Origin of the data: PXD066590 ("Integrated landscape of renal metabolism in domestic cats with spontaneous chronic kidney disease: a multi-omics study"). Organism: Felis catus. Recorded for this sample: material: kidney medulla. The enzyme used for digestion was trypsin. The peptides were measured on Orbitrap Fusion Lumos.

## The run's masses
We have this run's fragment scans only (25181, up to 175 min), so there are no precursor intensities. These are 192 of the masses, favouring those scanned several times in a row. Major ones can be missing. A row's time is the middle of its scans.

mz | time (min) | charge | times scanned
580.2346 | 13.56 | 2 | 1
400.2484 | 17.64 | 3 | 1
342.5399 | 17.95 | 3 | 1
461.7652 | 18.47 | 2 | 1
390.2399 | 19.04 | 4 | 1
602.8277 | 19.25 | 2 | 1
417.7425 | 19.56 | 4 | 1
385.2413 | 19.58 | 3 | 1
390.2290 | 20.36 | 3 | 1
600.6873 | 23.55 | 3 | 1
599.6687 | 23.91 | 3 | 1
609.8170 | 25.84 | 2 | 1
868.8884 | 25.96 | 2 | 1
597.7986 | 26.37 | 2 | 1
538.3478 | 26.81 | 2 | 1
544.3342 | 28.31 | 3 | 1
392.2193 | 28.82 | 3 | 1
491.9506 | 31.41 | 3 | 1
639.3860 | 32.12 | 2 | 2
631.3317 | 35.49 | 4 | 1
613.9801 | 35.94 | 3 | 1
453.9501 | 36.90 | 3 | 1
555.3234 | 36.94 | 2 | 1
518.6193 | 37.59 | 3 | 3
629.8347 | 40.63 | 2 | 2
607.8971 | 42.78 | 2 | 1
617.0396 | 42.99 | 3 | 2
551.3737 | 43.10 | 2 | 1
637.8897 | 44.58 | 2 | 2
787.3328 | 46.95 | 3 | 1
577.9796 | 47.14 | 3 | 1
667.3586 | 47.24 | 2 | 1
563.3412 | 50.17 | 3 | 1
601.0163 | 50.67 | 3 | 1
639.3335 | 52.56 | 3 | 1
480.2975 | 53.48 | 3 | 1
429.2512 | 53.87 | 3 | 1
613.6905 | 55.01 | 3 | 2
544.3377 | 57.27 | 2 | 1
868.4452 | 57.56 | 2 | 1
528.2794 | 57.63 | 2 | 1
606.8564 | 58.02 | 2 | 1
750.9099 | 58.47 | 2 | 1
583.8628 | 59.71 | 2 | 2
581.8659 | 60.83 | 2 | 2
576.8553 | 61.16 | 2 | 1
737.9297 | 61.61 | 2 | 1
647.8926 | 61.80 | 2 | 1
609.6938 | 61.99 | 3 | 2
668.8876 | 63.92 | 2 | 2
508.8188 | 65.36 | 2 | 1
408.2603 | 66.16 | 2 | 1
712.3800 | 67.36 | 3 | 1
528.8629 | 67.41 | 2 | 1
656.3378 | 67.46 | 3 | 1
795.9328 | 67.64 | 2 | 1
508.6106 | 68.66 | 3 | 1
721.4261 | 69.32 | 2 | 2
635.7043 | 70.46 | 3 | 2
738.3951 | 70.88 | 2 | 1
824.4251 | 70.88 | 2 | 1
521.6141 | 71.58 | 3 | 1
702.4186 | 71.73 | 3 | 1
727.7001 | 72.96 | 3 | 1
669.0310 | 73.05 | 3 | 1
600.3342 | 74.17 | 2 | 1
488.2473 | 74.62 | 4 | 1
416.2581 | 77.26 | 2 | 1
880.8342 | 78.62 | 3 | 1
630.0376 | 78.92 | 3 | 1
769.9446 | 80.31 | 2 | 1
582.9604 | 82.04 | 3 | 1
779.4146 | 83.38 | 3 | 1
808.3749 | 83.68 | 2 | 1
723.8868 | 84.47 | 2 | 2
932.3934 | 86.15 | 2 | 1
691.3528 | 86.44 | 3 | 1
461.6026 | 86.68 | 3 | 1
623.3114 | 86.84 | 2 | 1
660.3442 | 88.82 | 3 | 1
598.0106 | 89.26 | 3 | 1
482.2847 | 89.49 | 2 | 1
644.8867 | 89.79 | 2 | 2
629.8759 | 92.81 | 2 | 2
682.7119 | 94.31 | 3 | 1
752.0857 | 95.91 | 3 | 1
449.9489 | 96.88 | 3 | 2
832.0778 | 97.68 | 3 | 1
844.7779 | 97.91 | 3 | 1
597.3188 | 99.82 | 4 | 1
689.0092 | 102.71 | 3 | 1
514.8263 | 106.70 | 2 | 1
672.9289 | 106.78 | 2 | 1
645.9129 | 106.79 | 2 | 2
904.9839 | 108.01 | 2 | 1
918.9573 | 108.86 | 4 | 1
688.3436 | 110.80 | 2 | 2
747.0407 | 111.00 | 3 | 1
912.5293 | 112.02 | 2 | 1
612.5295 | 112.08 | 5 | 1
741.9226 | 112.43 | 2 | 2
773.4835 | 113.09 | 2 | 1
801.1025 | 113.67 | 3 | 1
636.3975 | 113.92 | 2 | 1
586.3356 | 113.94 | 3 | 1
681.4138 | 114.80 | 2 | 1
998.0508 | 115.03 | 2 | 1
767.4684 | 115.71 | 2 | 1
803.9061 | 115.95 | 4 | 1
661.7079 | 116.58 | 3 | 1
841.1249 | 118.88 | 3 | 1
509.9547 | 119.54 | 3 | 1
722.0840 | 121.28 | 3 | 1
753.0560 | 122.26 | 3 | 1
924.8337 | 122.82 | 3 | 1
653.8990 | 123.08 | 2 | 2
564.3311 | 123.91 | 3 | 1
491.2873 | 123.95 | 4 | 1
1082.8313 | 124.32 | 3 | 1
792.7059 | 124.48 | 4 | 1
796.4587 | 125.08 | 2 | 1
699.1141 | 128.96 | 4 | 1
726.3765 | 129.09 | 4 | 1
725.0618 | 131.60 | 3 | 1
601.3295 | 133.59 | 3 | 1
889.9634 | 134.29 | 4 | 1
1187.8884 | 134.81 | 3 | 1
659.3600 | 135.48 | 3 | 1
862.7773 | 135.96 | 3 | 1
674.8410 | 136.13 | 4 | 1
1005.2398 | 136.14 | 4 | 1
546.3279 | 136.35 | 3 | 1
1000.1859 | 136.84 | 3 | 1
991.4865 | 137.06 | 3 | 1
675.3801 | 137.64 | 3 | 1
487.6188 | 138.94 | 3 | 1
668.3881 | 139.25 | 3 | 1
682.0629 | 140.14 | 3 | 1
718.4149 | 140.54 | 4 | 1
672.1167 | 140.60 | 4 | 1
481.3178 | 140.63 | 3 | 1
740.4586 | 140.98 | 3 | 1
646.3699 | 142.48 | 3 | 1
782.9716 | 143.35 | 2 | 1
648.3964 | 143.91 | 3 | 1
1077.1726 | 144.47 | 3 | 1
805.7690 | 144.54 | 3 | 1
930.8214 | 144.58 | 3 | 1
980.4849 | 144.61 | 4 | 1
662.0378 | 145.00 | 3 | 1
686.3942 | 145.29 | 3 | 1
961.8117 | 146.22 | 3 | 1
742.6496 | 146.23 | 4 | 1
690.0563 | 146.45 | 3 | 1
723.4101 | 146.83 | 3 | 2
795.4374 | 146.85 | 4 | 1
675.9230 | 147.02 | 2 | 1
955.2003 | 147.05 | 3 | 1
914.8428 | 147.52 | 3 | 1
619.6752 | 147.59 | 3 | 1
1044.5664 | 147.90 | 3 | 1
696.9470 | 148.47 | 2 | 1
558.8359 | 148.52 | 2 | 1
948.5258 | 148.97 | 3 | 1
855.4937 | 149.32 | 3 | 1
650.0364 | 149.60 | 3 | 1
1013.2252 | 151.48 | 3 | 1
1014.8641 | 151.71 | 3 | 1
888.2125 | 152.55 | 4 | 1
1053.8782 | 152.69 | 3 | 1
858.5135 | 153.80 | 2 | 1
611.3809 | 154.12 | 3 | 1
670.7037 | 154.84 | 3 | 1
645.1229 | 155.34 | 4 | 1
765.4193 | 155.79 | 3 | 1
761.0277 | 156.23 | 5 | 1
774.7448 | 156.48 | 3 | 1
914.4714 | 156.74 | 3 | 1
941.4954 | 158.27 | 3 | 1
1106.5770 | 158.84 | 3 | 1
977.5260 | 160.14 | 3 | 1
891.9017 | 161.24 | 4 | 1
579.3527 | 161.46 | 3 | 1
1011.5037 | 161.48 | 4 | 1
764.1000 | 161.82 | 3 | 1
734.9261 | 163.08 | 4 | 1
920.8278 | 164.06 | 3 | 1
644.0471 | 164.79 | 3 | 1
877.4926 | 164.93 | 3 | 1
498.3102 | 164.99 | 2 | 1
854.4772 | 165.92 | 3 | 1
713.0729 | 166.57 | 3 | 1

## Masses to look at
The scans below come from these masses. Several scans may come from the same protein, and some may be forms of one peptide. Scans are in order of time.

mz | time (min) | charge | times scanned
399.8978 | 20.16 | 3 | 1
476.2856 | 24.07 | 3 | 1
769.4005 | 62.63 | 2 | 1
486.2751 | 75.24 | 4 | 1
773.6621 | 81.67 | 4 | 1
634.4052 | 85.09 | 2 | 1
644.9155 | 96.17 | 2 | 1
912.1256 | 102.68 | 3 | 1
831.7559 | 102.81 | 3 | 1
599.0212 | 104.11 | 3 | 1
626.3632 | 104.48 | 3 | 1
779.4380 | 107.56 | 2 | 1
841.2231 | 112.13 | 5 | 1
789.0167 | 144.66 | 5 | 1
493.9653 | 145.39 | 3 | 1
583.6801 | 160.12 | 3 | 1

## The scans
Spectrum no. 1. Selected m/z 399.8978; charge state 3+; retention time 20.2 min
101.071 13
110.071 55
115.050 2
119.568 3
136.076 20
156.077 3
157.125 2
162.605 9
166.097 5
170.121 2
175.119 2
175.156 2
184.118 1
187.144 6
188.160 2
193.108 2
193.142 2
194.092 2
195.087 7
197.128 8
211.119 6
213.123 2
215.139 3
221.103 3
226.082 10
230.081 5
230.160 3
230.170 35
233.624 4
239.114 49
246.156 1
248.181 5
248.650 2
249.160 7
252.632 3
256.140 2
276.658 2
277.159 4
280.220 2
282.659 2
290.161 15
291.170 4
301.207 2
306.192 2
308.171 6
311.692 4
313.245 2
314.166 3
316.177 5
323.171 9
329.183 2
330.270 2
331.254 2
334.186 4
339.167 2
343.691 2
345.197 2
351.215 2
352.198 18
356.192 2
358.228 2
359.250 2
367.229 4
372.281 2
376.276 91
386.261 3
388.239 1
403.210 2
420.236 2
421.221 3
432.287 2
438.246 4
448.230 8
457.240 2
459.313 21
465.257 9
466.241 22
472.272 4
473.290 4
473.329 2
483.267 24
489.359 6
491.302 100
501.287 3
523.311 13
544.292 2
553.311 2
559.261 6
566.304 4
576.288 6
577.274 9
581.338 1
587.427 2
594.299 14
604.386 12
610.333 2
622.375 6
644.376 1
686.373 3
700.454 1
Interpreted peaks: y1 +K[+229.1629] at 376.28; y2 +D at 491.30; y2++ at 246.16; y3 +I at 604.39; b2 +HT at 239.11; b3 +L at 352.20; b4 +N at 466.24; b4++ at 233.62; b5 +Q at 594.30; y1-NH3 at 359.25; y2-H2O at 473.29; b2-H2O at 221.10; b3-H2O at 334.19; b4-H2O at 448.23; b5-H2O at 576.29; b5-NH3 at 577.27; a2 at 211.12; a4 at 438.25; a5 at 566.30; internal-TL-CO at 187.14; internal-TL-H2O at 197.13; internal-TL at 215.14; internal-TLN at 329.18; internal-LNQ at 356.19; internal-TLNQ at 457.24; imm Q at 101.07; imm H at 110.07; intact tag at 230.17
Shortlist:
1) HTLNQIDK[+229.1629] (confident)

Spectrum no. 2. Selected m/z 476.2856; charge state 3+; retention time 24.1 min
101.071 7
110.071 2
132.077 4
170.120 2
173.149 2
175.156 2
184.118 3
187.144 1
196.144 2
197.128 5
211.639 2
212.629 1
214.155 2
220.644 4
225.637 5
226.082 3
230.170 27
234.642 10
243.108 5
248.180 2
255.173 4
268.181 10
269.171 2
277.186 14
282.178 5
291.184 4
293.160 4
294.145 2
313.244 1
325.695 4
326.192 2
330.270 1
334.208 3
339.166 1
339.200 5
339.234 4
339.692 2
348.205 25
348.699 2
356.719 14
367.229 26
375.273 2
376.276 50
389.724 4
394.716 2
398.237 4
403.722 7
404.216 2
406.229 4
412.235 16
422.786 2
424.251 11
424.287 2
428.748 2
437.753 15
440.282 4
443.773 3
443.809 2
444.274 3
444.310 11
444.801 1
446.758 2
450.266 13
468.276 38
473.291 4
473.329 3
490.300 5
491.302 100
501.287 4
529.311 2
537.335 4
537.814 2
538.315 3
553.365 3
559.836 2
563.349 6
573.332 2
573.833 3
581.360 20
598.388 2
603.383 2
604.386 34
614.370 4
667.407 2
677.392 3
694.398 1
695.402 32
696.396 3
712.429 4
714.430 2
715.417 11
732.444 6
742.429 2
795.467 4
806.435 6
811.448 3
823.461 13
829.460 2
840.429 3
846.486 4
Against scan 1, the neutral mass is about 229.16 Da heavier. Shared peaks include scan 1's y1, y2 and y3. Shifted by that mass, divided by the ion's charge: scan 1's b2 to 468.28, b3 to 581.36, b4 to 695.40, b4++ to 348.21, b5 to 823.46.
Interpreted peaks: y1 +K[+229.1629] at 376.28; y2 +D at 491.30; y3 +I at 604.39; y4 +Q at 732.44; y5 +N at 846.49; b1 +[+229.1629]-H at 367.23; b1++ at 184.12; b2 +T at 468.28; b2++ at 234.64; b3 +L at 581.36; b3++ at 291.18; b4 +N at 695.40; b4++ at 348.21; b5 +Q at 823.46; b5++ at 412.24; y2-H2O at 473.29; y4-H2O at 714.43; y4-NH3 at 715.42; y5-NH3 at 829.46; b2-H2O at 450.27; b2-H2O++ at 225.64; b3-H2O at 563.35; b3-H2O++ at 282.18; b4-H2O at 677.39; b4-H2O++ at 339.20; b4-NH3++ at 339.69; b5-NH3 at 806.44; b5-NH3++ at 403.72; a1 at 339.23; a2 at 440.28; a3 at 553.37; a4 at 667.41; a5 at 795.47; internal-NQ at 243.11; imm Q at 101.07; imm H at 110.07; intact tag at 230.17
Shortlist:
1) [+229.1629]-HTLNQIDK[+229.1629] (confident)

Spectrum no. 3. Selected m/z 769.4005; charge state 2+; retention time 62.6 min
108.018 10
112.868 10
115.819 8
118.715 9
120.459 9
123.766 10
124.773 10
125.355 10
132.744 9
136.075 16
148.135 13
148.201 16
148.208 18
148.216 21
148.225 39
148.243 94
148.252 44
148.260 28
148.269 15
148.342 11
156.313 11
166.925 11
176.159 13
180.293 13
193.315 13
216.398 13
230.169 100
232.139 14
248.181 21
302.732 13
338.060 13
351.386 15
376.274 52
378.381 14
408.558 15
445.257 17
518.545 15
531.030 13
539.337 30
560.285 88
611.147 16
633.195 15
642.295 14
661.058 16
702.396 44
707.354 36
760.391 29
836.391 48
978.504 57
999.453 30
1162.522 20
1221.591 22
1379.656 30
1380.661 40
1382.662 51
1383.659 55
Interpreted peaks: y1 +K[+229.1629] at 376.27; y2 +Y at 539.34; y3 +Y at 702.40; y5 +FE at 978.50; y7 +QD at 1221.59; b2 +[+229.1629]-SQ at 445.26; b3 +D at 560.29; b4 +F at 707.35; b5 +E at 836.39; b6 +Y at 999.45; b7 +Y at 1162.52; precursor-H2O++ at 760.39; imm Y at 136.08; intact tag at 230.17
Shortlist:
1) [+229.1629]-SQDFEYYK[+229.1629] (confident)

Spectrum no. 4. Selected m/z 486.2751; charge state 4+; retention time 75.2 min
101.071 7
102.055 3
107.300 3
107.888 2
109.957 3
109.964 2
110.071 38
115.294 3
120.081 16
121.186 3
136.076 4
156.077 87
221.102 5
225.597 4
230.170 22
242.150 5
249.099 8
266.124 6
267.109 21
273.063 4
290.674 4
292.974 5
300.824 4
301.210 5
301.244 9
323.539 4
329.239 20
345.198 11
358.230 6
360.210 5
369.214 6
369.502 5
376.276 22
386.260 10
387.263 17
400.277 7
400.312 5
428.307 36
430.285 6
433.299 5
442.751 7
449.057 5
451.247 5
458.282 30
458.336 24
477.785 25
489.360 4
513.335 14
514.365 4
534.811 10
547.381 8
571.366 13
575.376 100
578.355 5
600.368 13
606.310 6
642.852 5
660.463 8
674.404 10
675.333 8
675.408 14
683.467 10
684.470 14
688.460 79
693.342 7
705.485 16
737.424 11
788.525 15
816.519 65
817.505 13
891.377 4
Interpreted peaks: y1 +K[+229.1629] at 376.28; y2 +H at 513.34; y3 +S at 600.37; y4 +H at 737.42; y4++ at 369.21; y5++ +F at 442.75; y7++ +AL at 534.81; y9++ +SE at 642.85; b1 +[+229.1629]-D at 345.20; b2 +L at 458.28; b3 +I at 571.37; y4-H2O++ at 360.21; a2 at 430.29; imm E at 102.06; imm H at 110.07; imm F at 120.08; intact tag at 230.17
Shortlist:
1) [+229.1629]-DLISSEALFHSHK[+229.1629] (confident)

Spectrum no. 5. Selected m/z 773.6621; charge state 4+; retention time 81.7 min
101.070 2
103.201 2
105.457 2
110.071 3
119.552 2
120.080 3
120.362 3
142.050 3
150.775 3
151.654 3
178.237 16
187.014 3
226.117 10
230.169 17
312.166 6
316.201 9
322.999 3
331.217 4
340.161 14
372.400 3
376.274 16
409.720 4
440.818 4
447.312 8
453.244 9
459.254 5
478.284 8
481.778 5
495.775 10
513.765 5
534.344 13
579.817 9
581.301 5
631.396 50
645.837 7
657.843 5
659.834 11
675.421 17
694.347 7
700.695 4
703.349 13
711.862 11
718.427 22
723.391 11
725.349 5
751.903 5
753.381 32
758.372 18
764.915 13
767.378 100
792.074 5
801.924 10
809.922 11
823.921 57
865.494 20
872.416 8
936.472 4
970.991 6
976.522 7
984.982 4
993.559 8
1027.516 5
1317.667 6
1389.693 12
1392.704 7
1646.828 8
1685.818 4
Interpreted peaks: y1 +K[+229.1629] at 376.27; y2 +A at 447.31; y3 +S at 534.34; y4 +P at 631.40; y4++ at 316.20; y5 +S at 718.43; y6 +F at 865.49; y7 +Q at 993.56; y11++ at 723.39; b4++ at 495.78; b6++ +PA at 579.82; b7++ +C[+57.0215] at 659.83; b8++ +S at 703.35; b9++ +Q at 767.38; b10 +L at 1646.83; b10++ at 823.92; b12++ +PQ at 936.47; y7-NH3 at 976.52; b8-H2O++ at 694.35; b9-H2O++ at 758.37; b13-NH3++ at 984.98; internal-PQ at 226.12; internal-PQN at 340.16; internal-LPQN at 453.24; internal-PQNIQ at 581.30; imm Q at 101.07; imm F at 120.08; intact tag at 230.17
Shortlist:
1) [+229.1629]-K[+229.1629]ENC[+57.0215]PAC[+57.0215]SQLPQNIQFSPSAK[+229.1629] (confident)

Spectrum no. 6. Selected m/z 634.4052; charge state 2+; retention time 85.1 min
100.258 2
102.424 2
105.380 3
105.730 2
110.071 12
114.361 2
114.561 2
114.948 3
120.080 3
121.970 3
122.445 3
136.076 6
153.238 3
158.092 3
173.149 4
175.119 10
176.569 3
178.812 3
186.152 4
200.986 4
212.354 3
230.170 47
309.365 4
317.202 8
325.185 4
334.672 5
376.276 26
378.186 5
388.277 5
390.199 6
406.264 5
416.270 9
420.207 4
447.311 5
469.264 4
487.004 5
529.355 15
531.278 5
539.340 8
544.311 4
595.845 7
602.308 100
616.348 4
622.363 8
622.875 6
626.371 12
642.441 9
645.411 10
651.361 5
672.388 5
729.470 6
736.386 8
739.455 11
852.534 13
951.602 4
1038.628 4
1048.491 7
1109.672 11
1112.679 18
Interpreted peaks: y1 +K[+229.1629] at 376.28; y2 +Y at 539.34; y3 +S at 626.37; y4 +L at 739.46; y5 +L at 852.53; y6 +V at 951.60; b1 +[+229.1629]-S at 317.20; b2 +V at 416.27; b3 +L at 529.36; b4 +L at 642.44; b5 +S at 729.47; a2 at 388.28; imm Y at 136.08; intact tag at 230.17
Shortlist:
1) [+229.1629]-SVLLSYK[+229.1629] (confident)

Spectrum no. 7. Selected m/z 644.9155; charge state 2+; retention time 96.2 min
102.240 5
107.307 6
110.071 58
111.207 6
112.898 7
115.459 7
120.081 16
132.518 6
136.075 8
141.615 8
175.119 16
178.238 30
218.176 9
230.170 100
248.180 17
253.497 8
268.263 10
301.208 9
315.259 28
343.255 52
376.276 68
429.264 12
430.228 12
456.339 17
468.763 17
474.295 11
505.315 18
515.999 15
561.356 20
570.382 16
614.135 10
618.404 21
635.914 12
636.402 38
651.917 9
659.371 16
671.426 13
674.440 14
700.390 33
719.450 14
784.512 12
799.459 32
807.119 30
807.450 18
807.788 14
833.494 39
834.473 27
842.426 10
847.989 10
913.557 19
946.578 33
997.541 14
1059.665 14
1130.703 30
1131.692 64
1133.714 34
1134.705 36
Interpreted peaks: y1 +K[+229.1629] at 376.28; y2 +E at 505.32; y3 +L at 618.40; y4 +T at 719.45; y5 +N at 833.49; y6 +L at 946.58; b1 +[+229.1629]-L at 343.26; b2 +L at 456.34; b3 +N at 570.38; b4 +T at 671.43; b5 +L at 784.51; b6 +E at 913.56; a1 at 315.26; precursor-H2O++ at 635.91; precursor-NH3++ at 636.40; intact tag at 230.17
Shortlist:
1) [+229.1629]-LLNTLEK[+229.1629] (confident)

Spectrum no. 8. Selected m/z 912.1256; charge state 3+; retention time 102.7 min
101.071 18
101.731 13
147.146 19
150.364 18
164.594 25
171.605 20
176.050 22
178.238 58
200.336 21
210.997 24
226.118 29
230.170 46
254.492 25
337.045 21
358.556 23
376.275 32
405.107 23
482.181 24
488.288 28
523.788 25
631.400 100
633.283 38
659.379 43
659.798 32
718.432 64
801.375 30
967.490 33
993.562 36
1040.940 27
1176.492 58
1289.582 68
Relative to scan 5, this peptide measures about 357.26 Da lighter. Shared peaks include scan 5's y1, y4, y5 and y7. Moved by the same mass: that scan's b10 to 1289.58 (b9 here).
Interpreted peaks: y1 +K[+229.1629] at 376.28; y4 +PSA at 631.40; y5 +S at 718.43; y7 +QF at 993.56; y15++ at 967.49; b3 +[+229.1629]-ENC[+57.0215] at 633.28; b5 +PA at 801.38; b8 +C[+57.0215]SQ at 1176.49; b9 +L at 1289.58; internal-PQ at 226.12; imm Q at 101.07; intact tag at 230.17
Shortlist:
1) [+229.1629]-ENC[+57.0215]PAC[+57.0215]SQLPQNIQFSPSAK[+229.1629] (probable)

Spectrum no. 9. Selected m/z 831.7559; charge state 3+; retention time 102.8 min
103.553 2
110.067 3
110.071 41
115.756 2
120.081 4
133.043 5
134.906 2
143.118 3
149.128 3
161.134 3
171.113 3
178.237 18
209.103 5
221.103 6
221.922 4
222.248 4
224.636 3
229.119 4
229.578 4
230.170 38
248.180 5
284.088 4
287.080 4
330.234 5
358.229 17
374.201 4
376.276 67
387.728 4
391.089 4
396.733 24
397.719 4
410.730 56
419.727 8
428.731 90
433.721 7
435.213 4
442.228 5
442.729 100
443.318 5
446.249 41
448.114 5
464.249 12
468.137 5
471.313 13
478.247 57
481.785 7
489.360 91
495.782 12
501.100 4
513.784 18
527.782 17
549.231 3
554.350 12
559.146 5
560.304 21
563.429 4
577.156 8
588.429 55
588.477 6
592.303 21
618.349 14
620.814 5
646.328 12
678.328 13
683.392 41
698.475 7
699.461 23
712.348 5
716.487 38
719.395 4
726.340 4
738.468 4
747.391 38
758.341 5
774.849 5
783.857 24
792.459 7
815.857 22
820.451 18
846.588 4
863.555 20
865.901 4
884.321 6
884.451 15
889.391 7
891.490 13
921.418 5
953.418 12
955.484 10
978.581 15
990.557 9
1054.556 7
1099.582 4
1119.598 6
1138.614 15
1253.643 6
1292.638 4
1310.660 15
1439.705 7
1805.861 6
Interpreted peaks: y1 +K[+229.1629] at 376.28; y2 +L at 489.36; y3 +V at 588.43; y4 +Q at 716.49; y5 +F at 863.56; y6 +D at 978.58; y7 +C[+57.0215] at 1138.61; y8 +D at 1253.64; y9 +G at 1310.66; y10 +E at 1439.71; b1 +[+229.1629]-Q at 358.23; b2 +L at 471.31; b3 +M[+15.9949] at 618.35; b4 +E at 747.39; b5 +H at 884.45; b5++ at 442.73; b6 +A at 955.48; b6++ at 478.25; b7 +V at 1054.56; b7++ at 527.78; b8++ +E at 592.30; b9++ +G at 620.81; b10++ +D at 678.33; b11++ +C[+57.0215] at 758.34; b12++ +D at 815.86; b13++ +F at 889.39; b14++ +Q at 953.42; y4-H2O at 698.48; y4-NH3 at 699.46; b3-CH4SO at 554.35; b4-CH4SO at 683.39; b5-CH4SO at 820.45; b5-H2O++ at 433.72; b6-CH4SO at 891.49; b7-CH4SO at 990.56; b8-CH4SO at 1119.60; a1 at 330.23; a2 at 443.32; a4 at 719.40; internal-AV-CO at 143.12; internal-AV at 171.11; internal-HA at 209.10; internal-VE at 229.12; internal-DC[+57.0215]D at 391.09; internal-GDC[+57.0215]D at 448.11; imm H at 110.07; imm F at 120.08; imm C(cam) at 133.04; intact tag at 230.17
Shortlist:
1) [+229.1629]-QLM[+15.9949]EHAVEGDC[+57.0215]DFQVLK[+229.1629] (confident)

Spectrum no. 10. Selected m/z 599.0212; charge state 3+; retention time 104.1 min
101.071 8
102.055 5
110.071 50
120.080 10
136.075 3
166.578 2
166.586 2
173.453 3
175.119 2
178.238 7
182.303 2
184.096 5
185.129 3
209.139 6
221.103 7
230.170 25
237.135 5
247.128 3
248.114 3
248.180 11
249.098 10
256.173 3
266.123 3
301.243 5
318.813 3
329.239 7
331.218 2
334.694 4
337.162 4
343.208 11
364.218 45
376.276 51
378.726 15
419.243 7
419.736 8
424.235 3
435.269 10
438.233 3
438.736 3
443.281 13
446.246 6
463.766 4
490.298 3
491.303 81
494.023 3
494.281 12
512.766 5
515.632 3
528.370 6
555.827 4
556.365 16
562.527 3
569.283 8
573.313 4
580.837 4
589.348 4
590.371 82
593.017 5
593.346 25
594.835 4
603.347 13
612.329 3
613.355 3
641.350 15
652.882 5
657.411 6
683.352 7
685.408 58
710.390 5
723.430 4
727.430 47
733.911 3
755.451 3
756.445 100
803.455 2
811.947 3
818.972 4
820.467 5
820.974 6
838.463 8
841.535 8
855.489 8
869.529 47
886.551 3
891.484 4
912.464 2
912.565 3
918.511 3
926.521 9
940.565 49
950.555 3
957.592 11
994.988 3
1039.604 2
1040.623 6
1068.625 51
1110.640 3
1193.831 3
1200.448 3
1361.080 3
Interpreted peaks: y1 +K[+229.1629] at 376.28; y2 +D at 491.30; y3 +V at 590.37; y4 +H at 727.43; y4++ at 364.22; y5 +Q at 855.49; y6 +A at 926.52; y6++ at 463.77; y7 +L at 1039.60; y8 +A at 1110.64; y8++ at 555.83; y11++ +NLE at 733.91; b1 +[+229.1629]-V at 329.24; b2 +N at 443.28; b3 +L at 556.37; b4 +E at 685.41; b5 +A at 756.45; b6 +L at 869.53; b7 +A at 940.57; b8 +Q at 1068.63; b9++ +H at 603.35; b10++ +V at 652.88; b11++ +D at 710.39; y5-NH3 at 838.46; y5-H2O++ at 419.24; y5-NH3++ at 419.74; b9-NH3++ at 594.84; a1 at 301.24; a3 at 528.37; a4 at 657.41; a6 at 841.54; a7 at 912.57; a8 at 1040.62; precursor-H2O+++ at 593.02; precursor-NH3+++ at 593.35; internal-AL at 185.13; internal-HV-CO at 209.14; internal-HV at 237.14; internal-QH at 266.12; internal-AQH at 337.16; imm Q at 101.07; imm E at 102.06; imm H at 110.07; intact tag at 230.17
Shortlist:
1) [+229.1629]-VNLEALAQHVDK[+229.1629] (confident)

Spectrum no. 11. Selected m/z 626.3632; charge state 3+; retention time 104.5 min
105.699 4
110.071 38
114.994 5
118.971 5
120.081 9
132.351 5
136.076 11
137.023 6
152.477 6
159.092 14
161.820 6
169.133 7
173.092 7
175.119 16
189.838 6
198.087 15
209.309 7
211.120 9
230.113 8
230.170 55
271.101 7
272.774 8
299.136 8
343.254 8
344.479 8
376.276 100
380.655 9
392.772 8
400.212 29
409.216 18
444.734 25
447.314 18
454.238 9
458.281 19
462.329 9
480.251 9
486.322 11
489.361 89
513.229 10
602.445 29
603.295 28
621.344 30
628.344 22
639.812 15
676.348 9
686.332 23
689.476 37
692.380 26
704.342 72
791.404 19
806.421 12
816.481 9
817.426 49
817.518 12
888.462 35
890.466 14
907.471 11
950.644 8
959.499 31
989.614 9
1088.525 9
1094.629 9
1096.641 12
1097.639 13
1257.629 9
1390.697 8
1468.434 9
Interpreted peaks: y1 +K[+229.1629] at 376.28; y2 +L at 489.36; y3 +L at 602.45; y4 +S at 689.48; y7 +ATQ at 989.61; b5 at 603.30; b6 +T at 704.34; b7 +L at 817.43; b8 +A at 888.46; b9 +A at 959.50; b6-H2O at 686.33; b12-H2O at 1257.63; a6 at 676.35; internal-AT at 173.09; internal-TQ at 230.11; intact tag at 230.17
Shortlist:
1) [+229.1629]-GGSGDTLAATQSLLK[+229.1629] (confident)

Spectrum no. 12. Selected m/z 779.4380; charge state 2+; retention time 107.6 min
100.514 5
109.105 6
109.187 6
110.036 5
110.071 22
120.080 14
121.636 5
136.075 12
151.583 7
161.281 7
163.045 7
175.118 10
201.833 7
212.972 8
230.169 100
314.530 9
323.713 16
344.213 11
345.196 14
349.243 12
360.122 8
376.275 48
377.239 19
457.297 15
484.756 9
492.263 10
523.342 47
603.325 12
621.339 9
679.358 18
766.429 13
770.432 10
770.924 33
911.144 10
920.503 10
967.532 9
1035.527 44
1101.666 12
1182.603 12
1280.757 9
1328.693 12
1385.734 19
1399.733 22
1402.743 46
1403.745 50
Interpreted peaks: y1 +K[+229.1629] at 376.28; y2 +F at 523.34; y4 +QD at 766.43; b1 +[+229.1629]-F at 377.24; b4 +NTS at 679.36; b6 +IQ at 920.50; b7 +D at 1035.53; b8 +F at 1182.60; y3-NH3 at 621.34; a1 at 349.24; precursor-H2O++ at 770.43; precursor-NH3++ at 770.92; imm F at 120.08; intact tag at 230.17
Shortlist:
1) [+229.1629]-FNTSIQDFK[+229.1629] (confident)

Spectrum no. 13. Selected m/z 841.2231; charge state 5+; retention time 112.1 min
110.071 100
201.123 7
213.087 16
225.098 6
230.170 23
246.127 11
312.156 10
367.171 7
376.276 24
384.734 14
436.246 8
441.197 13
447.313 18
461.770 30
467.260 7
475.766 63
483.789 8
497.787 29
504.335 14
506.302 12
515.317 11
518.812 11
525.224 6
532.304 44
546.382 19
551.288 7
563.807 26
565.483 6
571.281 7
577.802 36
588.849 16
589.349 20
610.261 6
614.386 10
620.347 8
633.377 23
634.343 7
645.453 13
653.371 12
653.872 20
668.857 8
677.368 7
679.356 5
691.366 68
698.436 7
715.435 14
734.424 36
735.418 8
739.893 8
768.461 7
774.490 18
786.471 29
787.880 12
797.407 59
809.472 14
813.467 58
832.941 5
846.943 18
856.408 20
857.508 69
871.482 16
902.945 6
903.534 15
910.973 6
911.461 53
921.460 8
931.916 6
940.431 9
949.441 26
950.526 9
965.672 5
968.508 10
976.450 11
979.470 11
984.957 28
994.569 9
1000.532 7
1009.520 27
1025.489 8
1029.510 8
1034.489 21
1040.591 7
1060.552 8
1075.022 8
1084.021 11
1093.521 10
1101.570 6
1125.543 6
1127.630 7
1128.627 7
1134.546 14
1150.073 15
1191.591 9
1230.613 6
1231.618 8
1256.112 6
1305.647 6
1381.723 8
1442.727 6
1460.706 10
Interpreted peaks: y1 +K[+229.1629] at 376.28; y2 +Q at 504.34; y3 +E at 633.38; y4 +T at 734.42; y5 +H at 871.48; y5++ at 436.25; y6 +E at 1000.53; y7 +T at 1101.57; y7++ at 551.29; y8 +E at 1230.61; y10 +TE at 1460.71; y11++ +N at 787.88; y12++ +H at 856.41; y14++ +GE at 949.44; y15++ +A at 984.96; y16++ +V at 1034.49; y17++ +V at 1084.02; y18++ +T at 1134.55; b2 +[+229.1629]-WV at 515.32; b3 +V at 614.39; b4 +T at 715.44; b5 +A at 786.47; b6 +A at 857.51; b7 +H at 994.57; b7++ at 497.79; b8++ +C[+57.0215] at 577.80; b9++ +I at 634.34; b10 +N at 1381.72; b10++ at 691.37; b11++ +P at 739.89; b12++ +D at 797.41; b13++ +V at 846.94; b14++ +E at 911.46; y14-H2O++ at 940.43; y15-NH3++ at 976.45; y16-H2O++ at 1025.49; y17-H2O++ at 1075.02; y18-H2O++ at 1125.54; b5-H2O at 768.46; b14-NH3++ at 902.95; b16-H2O++ at 1009.52; internal-VT at 201.12; internal-PD at 213.09; internal-PDV at 312.16; internal-PDVE at 441.20; internal-HC[+57.0215]IN at 525.22; imm H at 110.07; intact tag at 230.17; y8 13C at 1231.62
Shortlist:
1) [+229.1629]-WVVTAAHC[+57.0215]INPDVEITVVAGEHNTEETEHTEQK[+229.1629] (confident)

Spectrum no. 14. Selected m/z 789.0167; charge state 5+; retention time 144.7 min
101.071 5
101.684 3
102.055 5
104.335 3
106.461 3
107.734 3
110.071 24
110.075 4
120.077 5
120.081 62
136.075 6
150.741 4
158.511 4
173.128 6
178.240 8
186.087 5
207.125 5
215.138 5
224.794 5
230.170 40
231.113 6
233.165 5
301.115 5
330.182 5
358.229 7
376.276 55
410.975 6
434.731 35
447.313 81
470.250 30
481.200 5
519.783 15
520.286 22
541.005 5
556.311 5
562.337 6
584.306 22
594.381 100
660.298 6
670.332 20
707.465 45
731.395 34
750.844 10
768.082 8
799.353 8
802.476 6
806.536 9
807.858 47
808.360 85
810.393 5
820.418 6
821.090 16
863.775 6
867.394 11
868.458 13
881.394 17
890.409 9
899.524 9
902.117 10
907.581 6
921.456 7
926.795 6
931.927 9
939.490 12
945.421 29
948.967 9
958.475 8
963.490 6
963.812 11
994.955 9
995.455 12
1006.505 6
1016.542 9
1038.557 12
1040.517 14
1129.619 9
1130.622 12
Interpreted peaks: y1 +K[+229.1629] at 376.28; y2 +A at 447.31; y3 +F at 594.38; y4 +L at 707.47; y5 +V at 806.54; y6 +T at 907.58; b1 +[+229.1629]-Q at 358.23; b4 +LME at 731.40; b5 +H at 868.46; b5++ at 434.73; b6 +A at 939.49; b6++ at 470.25; b7 +V at 1038.56; b7++ at 519.78; b8++ +E at 584.31; b10++ +GD at 670.33; b12++ +C[+57.0215]D at 807.86; b13++ +F at 881.39; b14++ +Q at 945.42; b15++ +V at 994.96; b17+++ +LK[+229.1629] at 820.42; internal-GQ at 186.09; internal-QDG at 301.12; imm Q at 101.07; imm E at 102.06; imm H at 110.07; imm F at 120.08; intact tag at 230.17; b12++ 13C at 808.36; b15++ 13C at 995.46
Shortlist:
1) [+229.1629]-QLMEHAVEGDC[+57.0215]DFQVLK[+229.1629]QDGQFTVLFAK[+229.1629] (confident)

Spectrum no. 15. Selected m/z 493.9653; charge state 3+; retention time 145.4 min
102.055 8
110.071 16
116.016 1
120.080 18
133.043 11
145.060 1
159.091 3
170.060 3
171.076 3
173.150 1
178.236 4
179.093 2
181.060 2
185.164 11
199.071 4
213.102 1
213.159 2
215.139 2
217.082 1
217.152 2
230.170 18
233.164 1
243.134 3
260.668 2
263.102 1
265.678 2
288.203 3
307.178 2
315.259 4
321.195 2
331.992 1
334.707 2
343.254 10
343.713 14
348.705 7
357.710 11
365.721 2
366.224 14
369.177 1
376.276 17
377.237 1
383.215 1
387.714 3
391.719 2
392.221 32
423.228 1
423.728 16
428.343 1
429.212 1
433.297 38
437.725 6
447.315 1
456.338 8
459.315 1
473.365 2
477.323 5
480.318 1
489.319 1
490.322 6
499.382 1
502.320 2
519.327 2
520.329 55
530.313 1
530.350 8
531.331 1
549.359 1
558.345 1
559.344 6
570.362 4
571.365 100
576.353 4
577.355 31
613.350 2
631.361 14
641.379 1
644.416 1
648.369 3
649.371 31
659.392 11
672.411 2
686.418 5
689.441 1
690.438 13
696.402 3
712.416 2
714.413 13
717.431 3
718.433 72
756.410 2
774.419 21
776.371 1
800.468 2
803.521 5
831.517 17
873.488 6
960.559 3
Interpreted peaks: y1 +K[+229.1629] at 376.28; y2 +G at 433.30; y2++ at 217.15; y3 +S at 520.33; y3++ at 260.67; y4 +E at 649.37; b1 +[+229.1629]-L at 343.25; b2 +I at 456.34; b3 +D at 571.37; b4 +F at 718.43; b5 +L at 831.52; b6 +E at 960.56; y3-H2O at 502.32; y4-H2O at 631.36; a1 at 315.26; a2 at 428.34; a4 at 690.44; a5 at 803.52; internal-SG at 145.06; internal-ES-H2O at 199.07; internal-LE-CO at 215.14; internal-ES at 217.08; internal-LE at 243.13; internal-DF at 263.10; imm E at 102.06; imm F at 120.08; intact tag at 230.17
Shortlist:
1) [+229.1629]-LIDFLESGK[+229.1629] (confident)

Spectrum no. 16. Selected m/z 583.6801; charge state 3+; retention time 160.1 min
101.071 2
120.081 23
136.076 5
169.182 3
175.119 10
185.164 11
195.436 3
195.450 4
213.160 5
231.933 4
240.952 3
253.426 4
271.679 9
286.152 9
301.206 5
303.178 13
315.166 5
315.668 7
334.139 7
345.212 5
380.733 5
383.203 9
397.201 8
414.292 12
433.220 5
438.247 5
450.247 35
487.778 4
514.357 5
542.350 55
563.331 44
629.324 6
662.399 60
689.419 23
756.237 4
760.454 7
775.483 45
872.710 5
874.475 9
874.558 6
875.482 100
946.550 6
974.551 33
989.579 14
Interpreted peaks: y1 +R at 175.12; y3 +GA at 303.18; y4 +F at 450.25; y5 +L at 563.33; y6 +V at 662.40; y7 +I at 775.48; y8 +V at 874.56; y9 +D at 989.58; b1 +[+229.1629]-A at 301.21; b2 +L at 414.29; b3 +Q at 542.35; b4 +F at 689.42; b5 +A at 760.45; b6 +D at 875.48; b7 +V at 974.55; y3-NH3 at 286.15; y4-NH3 at 433.22; a3 at 514.36; internal-VI-CO at 185.16; internal-VI at 213.16; internal-FAD at 334.14; imm Q at 101.07; imm F at 120.08
Shortlist:
1) [+229.1629]-ALQFADVIVLFGAR (confident)

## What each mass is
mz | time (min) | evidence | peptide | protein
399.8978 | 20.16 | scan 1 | HTLNQIDK[+229.1629] | AHSG
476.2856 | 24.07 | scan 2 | [+229.1629]-HTLNQIDK[+229.1629] | AHSG
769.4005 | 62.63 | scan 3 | [+229.1629]-SQDFEYYK[+229.1629] | SLC44A2
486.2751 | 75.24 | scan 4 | [+229.1629]-DLISSEALFHSHK[+229.1629] | SPTA1
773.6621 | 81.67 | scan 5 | [+229.1629]-K[+229.1629]ENC[+57.0215]PAC[+57.0215]SQLPQNIQFSPSAK[+229.1629] | UBA3
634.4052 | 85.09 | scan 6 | [+229.1629]-SVLLSYK[+229.1629] | ABHD11
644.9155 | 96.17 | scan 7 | [+229.1629]-LLNTLEK[+229.1629] | SPTA1
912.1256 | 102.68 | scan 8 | [+229.1629]-ENC[+57.0215]PAC[+57.0215]SQLPQNIQFSPSAK[+229.1629] | UBA3
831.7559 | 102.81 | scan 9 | [+229.1629]-QLM[+15.9949]EHAVEGDC[+57.0215]DFQVLK[+229.1629] | AHSG
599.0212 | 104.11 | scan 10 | [+229.1629]-VNLEALAQHVDK[+229.1629] | ABHD11
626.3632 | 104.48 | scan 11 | [+229.1629]-GGSGDTLAATQSLLK[+229.1629] | SPTA1
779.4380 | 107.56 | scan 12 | [+229.1629]-FNTSIQDFK[+229.1629] | SPTA1
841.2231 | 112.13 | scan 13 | [+229.1629]-WVVTAAHC[+57.0215]INPDVEITVVAGEHNTEETEHTEQK[+229.1629] | F9
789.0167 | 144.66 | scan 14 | [+229.1629]-QLMEHAVEGDC[+57.0215]DFQVLK[+229.1629]QDGQFTVLFAK[+229.1629] | AHSG
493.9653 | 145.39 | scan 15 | [+229.1629]-LIDFLESGK[+229.1629] | DDX17
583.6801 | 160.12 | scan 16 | [+229.1629]-ALQFADVIVLFGAR | HACL1

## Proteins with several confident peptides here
- Scans 1, 2, 9 and 14: 3 peptides of Alpha-2-HS-glycoprotein (AHSG, A0ABI7YYG7). These scans cover residues 58-65 and 104-131 of its 361 residues.
- Scans 4, 7, 11 and 12: 4 peptides of Spectrin alpha, erythrocytic 1 (SPTA1, A0ABI7X200). These scans cover residues 286-298, 627-633, 1631-1639 and 1864-1878 of its 2436 residues.
- Scans 5 and 8: 2 peptides of NEDD8-activating enzyme E1 catalytic subunit (UBA3, A0ABI7W578). These scans cover residues 361-381 of its 463 residues.
- Scans 6 and 10: 2 peptides of sn-1-specific diacylglycerol lipase ABHD11 (ABHD11, A0ABI8A0Q9). These scans cover residues 41-47 and 263-274 of its 344 residues.